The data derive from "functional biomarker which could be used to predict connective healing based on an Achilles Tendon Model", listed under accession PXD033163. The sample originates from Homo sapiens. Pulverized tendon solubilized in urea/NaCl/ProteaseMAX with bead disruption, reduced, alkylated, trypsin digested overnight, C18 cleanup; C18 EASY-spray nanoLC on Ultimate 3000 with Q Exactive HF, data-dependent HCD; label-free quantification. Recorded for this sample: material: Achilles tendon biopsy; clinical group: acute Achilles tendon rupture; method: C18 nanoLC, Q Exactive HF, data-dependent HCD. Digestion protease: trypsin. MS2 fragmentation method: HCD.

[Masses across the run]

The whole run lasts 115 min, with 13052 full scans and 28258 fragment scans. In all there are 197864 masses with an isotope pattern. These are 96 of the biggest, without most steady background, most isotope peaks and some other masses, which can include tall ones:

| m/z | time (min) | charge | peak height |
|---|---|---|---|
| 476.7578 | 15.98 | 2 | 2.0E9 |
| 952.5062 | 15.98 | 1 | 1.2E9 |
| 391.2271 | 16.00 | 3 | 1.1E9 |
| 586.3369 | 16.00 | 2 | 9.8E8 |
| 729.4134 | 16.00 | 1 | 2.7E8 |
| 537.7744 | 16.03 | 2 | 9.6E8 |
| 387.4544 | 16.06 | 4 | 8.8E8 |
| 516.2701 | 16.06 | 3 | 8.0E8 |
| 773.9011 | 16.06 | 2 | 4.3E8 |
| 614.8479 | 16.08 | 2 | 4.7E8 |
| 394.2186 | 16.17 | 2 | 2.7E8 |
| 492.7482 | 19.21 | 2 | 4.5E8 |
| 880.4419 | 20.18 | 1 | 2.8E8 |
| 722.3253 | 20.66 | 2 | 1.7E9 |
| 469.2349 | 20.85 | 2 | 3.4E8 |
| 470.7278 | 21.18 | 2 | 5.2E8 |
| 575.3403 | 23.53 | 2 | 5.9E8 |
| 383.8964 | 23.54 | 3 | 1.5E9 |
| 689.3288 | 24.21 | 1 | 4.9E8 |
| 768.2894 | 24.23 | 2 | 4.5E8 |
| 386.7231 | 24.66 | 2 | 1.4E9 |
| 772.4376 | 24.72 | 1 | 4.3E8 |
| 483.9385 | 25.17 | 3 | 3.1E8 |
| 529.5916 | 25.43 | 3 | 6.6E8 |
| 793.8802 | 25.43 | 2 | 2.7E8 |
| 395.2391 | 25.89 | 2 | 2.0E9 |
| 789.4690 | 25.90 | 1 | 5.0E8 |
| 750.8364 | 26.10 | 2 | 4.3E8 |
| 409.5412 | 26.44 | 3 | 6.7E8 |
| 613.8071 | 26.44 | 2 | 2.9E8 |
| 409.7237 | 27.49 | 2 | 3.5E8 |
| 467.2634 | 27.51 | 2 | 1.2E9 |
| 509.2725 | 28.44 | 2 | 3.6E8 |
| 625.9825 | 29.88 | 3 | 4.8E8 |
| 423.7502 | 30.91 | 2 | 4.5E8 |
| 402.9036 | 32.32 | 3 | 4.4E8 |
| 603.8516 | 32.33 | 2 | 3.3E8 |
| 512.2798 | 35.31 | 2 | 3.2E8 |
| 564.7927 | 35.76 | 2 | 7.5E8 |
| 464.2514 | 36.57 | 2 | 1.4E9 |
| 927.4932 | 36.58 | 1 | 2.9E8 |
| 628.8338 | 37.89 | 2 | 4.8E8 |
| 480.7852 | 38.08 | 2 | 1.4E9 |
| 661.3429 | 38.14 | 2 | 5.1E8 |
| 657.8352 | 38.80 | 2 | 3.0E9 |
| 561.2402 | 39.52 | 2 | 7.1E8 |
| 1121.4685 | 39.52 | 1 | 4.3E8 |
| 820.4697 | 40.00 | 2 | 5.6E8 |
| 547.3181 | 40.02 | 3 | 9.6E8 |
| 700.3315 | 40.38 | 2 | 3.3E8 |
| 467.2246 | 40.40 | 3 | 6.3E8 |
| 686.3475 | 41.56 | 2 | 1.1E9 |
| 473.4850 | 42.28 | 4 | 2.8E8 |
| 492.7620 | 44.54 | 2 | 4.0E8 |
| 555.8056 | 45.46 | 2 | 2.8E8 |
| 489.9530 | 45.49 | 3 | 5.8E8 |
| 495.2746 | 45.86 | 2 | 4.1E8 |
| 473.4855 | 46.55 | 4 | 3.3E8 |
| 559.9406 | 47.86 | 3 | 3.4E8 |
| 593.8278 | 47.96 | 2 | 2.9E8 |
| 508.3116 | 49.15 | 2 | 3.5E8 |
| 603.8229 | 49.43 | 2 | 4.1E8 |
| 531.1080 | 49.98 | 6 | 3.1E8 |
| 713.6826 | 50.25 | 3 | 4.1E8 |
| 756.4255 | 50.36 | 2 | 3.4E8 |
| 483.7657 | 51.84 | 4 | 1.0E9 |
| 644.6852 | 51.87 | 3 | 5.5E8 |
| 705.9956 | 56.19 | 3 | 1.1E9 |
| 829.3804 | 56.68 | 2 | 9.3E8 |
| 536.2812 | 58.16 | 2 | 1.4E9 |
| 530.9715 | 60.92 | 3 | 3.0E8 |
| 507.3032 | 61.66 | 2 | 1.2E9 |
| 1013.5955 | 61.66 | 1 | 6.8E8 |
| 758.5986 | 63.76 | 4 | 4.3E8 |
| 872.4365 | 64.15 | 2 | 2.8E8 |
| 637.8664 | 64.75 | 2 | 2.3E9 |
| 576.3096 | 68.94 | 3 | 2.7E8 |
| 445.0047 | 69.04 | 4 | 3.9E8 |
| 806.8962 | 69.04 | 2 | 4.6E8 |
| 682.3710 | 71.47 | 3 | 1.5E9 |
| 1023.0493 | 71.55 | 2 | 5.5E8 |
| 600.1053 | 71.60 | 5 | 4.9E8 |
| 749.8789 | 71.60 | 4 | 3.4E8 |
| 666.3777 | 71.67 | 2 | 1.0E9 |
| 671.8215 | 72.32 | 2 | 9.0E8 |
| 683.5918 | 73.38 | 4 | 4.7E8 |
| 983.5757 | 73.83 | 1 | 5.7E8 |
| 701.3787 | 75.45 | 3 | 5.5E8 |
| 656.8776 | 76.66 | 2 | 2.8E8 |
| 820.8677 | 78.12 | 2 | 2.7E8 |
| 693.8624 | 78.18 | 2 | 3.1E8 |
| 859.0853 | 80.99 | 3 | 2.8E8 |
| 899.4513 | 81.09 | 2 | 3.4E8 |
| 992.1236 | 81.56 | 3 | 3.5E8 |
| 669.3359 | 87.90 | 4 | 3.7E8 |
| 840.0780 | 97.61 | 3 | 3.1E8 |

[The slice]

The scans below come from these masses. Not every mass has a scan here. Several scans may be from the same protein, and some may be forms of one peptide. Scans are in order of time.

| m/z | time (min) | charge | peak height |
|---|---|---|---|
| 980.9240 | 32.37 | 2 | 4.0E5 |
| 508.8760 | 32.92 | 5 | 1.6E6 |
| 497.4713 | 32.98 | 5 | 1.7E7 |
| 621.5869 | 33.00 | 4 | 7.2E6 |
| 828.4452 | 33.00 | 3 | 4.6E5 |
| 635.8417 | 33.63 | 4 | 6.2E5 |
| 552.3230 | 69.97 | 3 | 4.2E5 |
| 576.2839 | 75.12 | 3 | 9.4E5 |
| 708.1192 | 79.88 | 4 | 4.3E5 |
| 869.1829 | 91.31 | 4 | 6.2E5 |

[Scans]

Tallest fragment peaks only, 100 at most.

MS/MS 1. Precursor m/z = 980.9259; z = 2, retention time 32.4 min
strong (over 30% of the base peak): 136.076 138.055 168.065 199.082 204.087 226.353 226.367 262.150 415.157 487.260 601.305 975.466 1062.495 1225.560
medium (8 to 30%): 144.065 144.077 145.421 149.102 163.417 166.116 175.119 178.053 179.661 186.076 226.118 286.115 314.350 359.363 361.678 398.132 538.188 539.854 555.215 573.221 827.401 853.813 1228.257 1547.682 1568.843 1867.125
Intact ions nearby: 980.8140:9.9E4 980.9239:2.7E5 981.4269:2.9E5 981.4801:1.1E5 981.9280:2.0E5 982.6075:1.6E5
Peak identities: 975.47 [y(8)], 1062.50 [y(9)], 487.26 [y(4)], 1225.56 [y(10)], 262.15 [y(2)], 415.16 [b(3)], 601.31 [y(5)], 136.08 [imm. Y], 175.12 [y(1)], 226.12 [PQ internal], 286.12 [b(2)], 555.22 [b(5)-H2O], 398.13 [b(3)-NH3], 144.08 [a(1)], 573.22 [b(5)]
Match: [Carbamidomethyl]-NNEGTYYSPNYNPQSR
Posterior probability: 0.75

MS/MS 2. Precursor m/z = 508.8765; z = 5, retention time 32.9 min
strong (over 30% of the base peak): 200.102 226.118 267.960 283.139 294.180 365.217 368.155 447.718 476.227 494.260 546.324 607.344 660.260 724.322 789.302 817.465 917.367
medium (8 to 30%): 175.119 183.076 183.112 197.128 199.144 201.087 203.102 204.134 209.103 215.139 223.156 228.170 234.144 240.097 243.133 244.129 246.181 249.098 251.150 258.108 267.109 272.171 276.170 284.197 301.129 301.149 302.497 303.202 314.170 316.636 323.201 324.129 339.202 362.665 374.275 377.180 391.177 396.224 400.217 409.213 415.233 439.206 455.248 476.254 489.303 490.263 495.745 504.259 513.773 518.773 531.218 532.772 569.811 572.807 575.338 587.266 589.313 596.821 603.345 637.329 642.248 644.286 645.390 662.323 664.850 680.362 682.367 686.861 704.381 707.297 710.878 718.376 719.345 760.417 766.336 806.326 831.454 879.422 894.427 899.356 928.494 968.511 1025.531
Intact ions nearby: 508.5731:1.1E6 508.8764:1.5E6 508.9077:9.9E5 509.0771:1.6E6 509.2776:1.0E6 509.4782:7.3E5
Peak identities: 447.72 [b(8)²⁺], 546.32 [y(5)], 724.32 [b(6)], 283.14 [GPQ internal], 246.18 [y(2)], 710.88 [y(13)²⁺], 831.45 [y(8)], 682.37 [y(12)²⁺], 400.22 [VGDK internal], 504.26 [b(9)²⁺], 439.21 [b(8)-NH3²⁺], 374.28 [y(3)], 645.39 [y(6)], 719.35 [PQLH[Carbamidomethyl]AD internal], 760.42 [y(7)], 587.27 [b(5)], 362.67 [b(6)²⁺], 228.17 [y(2)-H2O], 1025.53 [y(9)], 489.30 [y(4)], 183.11 [b(2)-NH3], 894.43 [b(8)], 569.81 [y(10)²⁺], 455.25 [y(12)³⁺], 396.22 [LGPQ internal], 339.20 [PQL internal], 284.20 [LGI internal], 589.31 [b(11)²⁺], 301.15 [GDK internal], 707.30 [b(6)-NH3], 495.75 [b(9)-NH3²⁺], 323.20 [y(6)²⁺]
Match: KAEEEHLGILGPQLH[Carbamidomethyl]ADVGDKVK
Posterior probability: 0.70

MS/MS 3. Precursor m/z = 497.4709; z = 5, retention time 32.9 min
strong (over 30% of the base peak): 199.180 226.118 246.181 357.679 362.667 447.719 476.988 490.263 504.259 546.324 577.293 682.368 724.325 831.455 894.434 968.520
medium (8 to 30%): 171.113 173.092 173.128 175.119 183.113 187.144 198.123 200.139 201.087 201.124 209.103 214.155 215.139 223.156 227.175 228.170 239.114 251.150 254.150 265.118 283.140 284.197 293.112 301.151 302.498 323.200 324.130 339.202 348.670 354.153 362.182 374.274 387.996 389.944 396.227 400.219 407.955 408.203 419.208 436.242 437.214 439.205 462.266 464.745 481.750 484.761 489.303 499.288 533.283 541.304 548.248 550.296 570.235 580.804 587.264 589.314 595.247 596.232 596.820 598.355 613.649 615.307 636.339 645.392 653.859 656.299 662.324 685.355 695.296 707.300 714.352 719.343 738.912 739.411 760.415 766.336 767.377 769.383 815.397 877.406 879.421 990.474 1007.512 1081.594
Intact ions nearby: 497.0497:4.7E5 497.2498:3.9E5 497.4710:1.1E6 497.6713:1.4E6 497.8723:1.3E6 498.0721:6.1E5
Peak identities: 447.72 [b(8)²⁺], 724.33 [b(6)], 546.32 [y(5)], 226.12 [PQ internal], 199.18 [IL-CO internal], 831.46 [y(8)], 246.18 [y(2)], 682.37 [y(13)²⁺], 504.26 [b(9)²⁺], 362.67 [b(6)²⁺], 968.52 [y(9)], 894.43 [b(8)], 374.27 [y(3)], 283.14 [GPQ internal], 439.21 [b(8)-NH3²⁺], 400.22 [VGDK internal], 227.18 [IL internal], 645.39 [y(6)], 251.15 [HL internal], 484.76 [y(9)²⁺], 596.82 [y(11)-NH3²⁺], 419.21 [b(7)²⁺], 587.26 [b(5)], 489.30 [y(4)], 171.11 [LG internal], 760.42 [y(7)], 173.09 [AE-CO internal], 739.41 [y(14)²⁺ 13C], 653.86 [y(12)²⁺], 324.13 [HAD internal], 662.32 [PQLHAD internal], 738.91 [y(14)²⁺], 354.15 [b(6)-NH3²⁺], 707.30 [b(6)-NH3], 323.20 [y(6)²⁺], 580.80 [b(11)-NH3²⁺], 339.20 [PQL internal], 301.15 [GDK internal], 1081.59 [y(10)], 200.14 [b(2)], 437.21 [EHLG internal], 209.10 [HA internal], 183.11 [b(2)-NH3], 589.31 [b(11)²⁺], 541.30 [y(10)²⁺], 436.24 [y(12)³⁺], 198.12 [PQ-CO internal], 223.16 [HL-CO internal], 570.24 [b(5)-NH3], 201.09 [AE internal], 228.17 [y(2)-H2O], 613.65 [b(17)³⁺], 877.41 [b(8)-NH3], 1007.51 [b(9)], 284.20 [LGI internal], 396.23 [LGPQ internal]
Match: KAEEEHLGILGPQLHADVGDKVK
Posterior probability: 0.99

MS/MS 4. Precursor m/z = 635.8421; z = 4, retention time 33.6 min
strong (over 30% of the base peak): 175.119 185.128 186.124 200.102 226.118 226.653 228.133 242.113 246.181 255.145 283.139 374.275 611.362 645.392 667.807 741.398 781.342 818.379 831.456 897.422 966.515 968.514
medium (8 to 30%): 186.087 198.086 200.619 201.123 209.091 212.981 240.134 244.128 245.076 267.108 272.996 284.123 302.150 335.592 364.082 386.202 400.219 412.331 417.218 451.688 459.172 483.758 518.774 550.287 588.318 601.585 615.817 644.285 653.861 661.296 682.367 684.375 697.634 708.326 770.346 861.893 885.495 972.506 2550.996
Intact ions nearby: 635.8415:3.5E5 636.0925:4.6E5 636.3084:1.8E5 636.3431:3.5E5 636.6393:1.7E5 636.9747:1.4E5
Relative to scan 3, the neutral mass is about 57.02 Da heavier. The peaks in common include scan 3's y(2), y(3), y(6), y(8), y(9), y(12)²⁺ and y(13)²⁺. Shifted by that mass: scan 3's b(5) to 644.29, b(6) to 781.34.
Peak identities: 186.12 [b(1)], 283.14 [GPQ internal], 968.51 [y(9)], 781.34 [b(6)], 246.18 [y(2)], 645.39 [y(6)], 374.28 [y(3)], 831.46 [y(8)], 386.20 [b(3)], 240.13 [b(2)-NH3], 682.37 [y(13)²⁺], 653.86 [y(12)²⁺], 459.17 [AEEE internal], 400.22 [VGDK internal], 644.29 [b(5)]
Match: [Carbamidomethyl]-KAEEEHLGILGPQLHADVGDKVK
Posterior probability: 0.75
Close rivals: K[Carbamidomethyl]AEEEHLGILGPQLHADVGDKVK, probability 0.15
The peaks do not settle the modification site.

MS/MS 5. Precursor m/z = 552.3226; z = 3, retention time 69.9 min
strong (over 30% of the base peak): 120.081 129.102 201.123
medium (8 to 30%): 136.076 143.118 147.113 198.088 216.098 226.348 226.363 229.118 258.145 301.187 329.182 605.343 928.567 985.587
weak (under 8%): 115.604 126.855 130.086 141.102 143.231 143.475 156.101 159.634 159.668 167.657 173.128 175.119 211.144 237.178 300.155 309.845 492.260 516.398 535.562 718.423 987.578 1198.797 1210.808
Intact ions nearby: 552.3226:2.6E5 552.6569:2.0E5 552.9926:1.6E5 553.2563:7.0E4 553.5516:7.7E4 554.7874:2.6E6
Peak identities: 201.12 [a(2)], 129.10 [y(1)-H2O], 229.12 [b(2)], 985.59 [y(8)], 928.57 [y(7)], 329.18 [IASG internal], 198.09 [ASG-H2O internal], 147.11 [y(1)], 216.10 [ASG internal], 258.15 [SGL internal], 605.34 [y(4)], 492.26 [y(3)], 718.42 [y(5)], 300.16 [b(3)], 211.14 [PL internal], 130.09 [y(1)-NH3]
Match: DIASGLIGPLIIC[Carbamidomethyl]K[Carbamidomethyl]K
Posterior probability: 0.90

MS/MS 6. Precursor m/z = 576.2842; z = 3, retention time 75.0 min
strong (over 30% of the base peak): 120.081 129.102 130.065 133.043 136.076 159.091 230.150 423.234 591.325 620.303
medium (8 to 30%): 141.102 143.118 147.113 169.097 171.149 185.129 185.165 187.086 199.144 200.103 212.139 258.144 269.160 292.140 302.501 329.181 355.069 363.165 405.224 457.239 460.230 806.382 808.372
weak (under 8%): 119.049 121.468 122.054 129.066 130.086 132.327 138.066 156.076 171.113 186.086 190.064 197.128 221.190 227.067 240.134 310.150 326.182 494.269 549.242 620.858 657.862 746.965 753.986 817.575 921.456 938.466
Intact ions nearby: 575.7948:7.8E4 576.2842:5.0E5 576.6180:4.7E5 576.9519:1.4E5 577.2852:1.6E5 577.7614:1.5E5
Peak identities: 423.23 [y(4)], 159.09 [imm. W], 230.15 [a(2)], 133.04 [imm. C(cam)], 620.30 [b(5)], 136.08 [imm. Y], 591.33 [y(6)], 269.16 [y(2)], 457.24 [b(4)], 258.14 [b(2)], 329.18 [b(3)], 143.12 [LG-CO internal], 141.10 [PA-CO internal], 808.37 [y(8)], 200.10 [AQ internal], 292.14 [PGH internal], 169.10 [PA internal], 806.38 [b(6)], 363.17 [AQY internal], 460.23 [PAPGH internal], 405.22 [y(4)-H2O], 185.13 [IA internal], 494.27 [y(5)], 171.11 [LG internal], 240.13 [b(2)-H2O], 549.24 [AQYW internal], 921.46 [y(9)], 326.18 [y(3)]
Match: [Carbamidomethyl]-SIAQYWLGC[Carbamidomethyl]PAPGHL
Posterior probability: 0.75

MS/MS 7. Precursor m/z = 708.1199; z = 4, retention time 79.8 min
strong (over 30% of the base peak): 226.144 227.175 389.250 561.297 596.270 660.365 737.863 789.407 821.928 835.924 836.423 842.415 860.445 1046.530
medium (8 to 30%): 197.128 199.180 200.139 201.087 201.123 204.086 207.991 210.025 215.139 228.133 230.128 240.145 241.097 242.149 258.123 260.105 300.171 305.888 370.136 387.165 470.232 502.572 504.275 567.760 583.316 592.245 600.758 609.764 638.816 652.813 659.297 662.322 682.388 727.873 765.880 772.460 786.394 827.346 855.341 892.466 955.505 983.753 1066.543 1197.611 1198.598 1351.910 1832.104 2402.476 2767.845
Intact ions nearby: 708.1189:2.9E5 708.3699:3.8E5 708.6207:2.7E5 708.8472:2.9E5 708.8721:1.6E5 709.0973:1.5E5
Peak identities: 561.30 [y(5)], 860.45 [y(8)], 789.41 [y(7)], 660.37 [y(6)], 836.42 [b(15)²⁺ 13C], 737.86 [b(13)²⁺], 835.92 [b(15)²⁺], 389.25 [y(3)], 1046.53 [y(9)], 596.27 [b(10)²⁺], 227.18 [IL internal], 892.47 [b(16)²⁺], 652.81 [b(11)²⁺], 230.13 [WA-CO internal], 258.12 [WA internal], 504.28 [y(4)], 201.09 [AE internal], 827.35 [b(7)], 215.14 [TI internal], 387.17 [WAE internal], 199.18 [IL-CO internal], 567.76 [b(9)²⁺], 197.13 [PV internal], 786.39 [b(14)²⁺], 300.17 [IW internal]
Match: ERGPEEEH[Carbamidomethyl]LGILGPVIWAEVGDTIR
Posterior probability: 0.60

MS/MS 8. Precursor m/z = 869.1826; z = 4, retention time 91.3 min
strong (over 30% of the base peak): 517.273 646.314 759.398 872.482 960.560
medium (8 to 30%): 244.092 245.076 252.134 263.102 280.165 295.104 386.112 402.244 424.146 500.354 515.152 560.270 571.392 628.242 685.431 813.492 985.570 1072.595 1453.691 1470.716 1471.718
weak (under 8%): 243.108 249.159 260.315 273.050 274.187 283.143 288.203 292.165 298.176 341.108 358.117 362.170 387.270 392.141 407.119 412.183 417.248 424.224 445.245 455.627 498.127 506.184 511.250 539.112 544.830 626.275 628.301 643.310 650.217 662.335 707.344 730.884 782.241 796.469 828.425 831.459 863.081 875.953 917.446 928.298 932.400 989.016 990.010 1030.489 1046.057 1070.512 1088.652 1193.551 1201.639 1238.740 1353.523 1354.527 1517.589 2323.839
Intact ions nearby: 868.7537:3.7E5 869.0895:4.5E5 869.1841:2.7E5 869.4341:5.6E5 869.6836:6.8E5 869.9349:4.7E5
Peak identities: 759.40 [y(6)], 646.31 [y(5)], 872.48 [y(7)], 517.27 [y(4)], 402.24 [y(3)], 1072.60 [y(9)], 985.57 [y(8)], 560.27 [PTVFD internal], 1453.69 [b(11)-NH3], 1471.72 [b(11) 13C], 1470.72 [b(11)], 244.09 [EN internal], 280.17 [PTV-H2O internal], 263.10 [FD internal], 245.08 [DE internal], 1201.64 [y(10)], 298.18 [PTV internal], 1030.49 [b(8)-NH3], 288.20 [y(2)], 445.25 [FPTV internal], 506.18 [FDEN internal], 412.18 [b(3)-NH3], 628.30 [y(5)-H2O], 1193.55 [b(9)-NH3], 424.22 [FYL internal], 643.31 [b(5)], 511.25 [b(4)-NH3], 626.28 [b(5)-NH3], 662.34 [b(10)²⁺], 362.17 [VFD internal], 392.14 [FDE internal]
Match: [Carbamidomethyl]-QKDVDKEFYLFPTVFDENESLLLEDNIR
Posterior probability: 0.20
Close rivals: QK[Carbamidomethyl]DVDKEFYLFPTVFDENESLLLEDNIR, probability 0.10; QKD[Carbamidomethyl]VDKEFYLFPTVFDENESLLLEDNIR, probability 0.05
The peaks do not settle the modification site.

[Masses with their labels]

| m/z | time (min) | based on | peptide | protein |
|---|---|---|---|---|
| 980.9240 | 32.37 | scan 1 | [Carbamidomethyl]-NNEGTYYSPNYNPQSR (uncertain) | CP, if the peptide is right |
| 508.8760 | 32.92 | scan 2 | KAEEEHLGILGPQLH[Carbamidomethyl]ADVGDKVK (uncertain) | CP, if the peptide is right |
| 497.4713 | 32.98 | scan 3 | KAEEEHLGILGPQLHADVGDKVK | CP |
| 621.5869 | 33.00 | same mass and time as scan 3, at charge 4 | KAEEEHLGILGPQLHADVGDKVK | CP |
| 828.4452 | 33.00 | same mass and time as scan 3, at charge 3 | KAEEEHLGILGPQLHADVGDKVK | CP |
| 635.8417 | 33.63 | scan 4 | [Carbamidomethyl]-KAEEEHLGILGPQLHADVGDKVK (site uncertain) | CP |
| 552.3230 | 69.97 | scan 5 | DIASGLIGPLIIC[Carbamidomethyl]K[Carbamidomethyl]K | CP |
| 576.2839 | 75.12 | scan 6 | [Carbamidomethyl]-SIAQYWLGC[Carbamidomethyl]PAPGHL (uncertain) | VTN, if the peptide is right |
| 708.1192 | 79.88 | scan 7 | ERGPEEEH[Carbamidomethyl]LGILGPVIWAEVGDTIR (uncertain) | CP, if the peptide is right |
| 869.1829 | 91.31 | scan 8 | [Carbamidomethyl]-QKDVDKEFYLFPTVFDENESLLLEDNIR (only a guess) | CP, if the peptide is right |

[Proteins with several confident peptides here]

- Scans 3, 4 and 5: 2 peptides of Ceruloplasmin (CP, P00450). These scans cover residues 188-202 and 799-821 of its 1065 residues. Scans 1, 2, 7 and 8 may belong here too.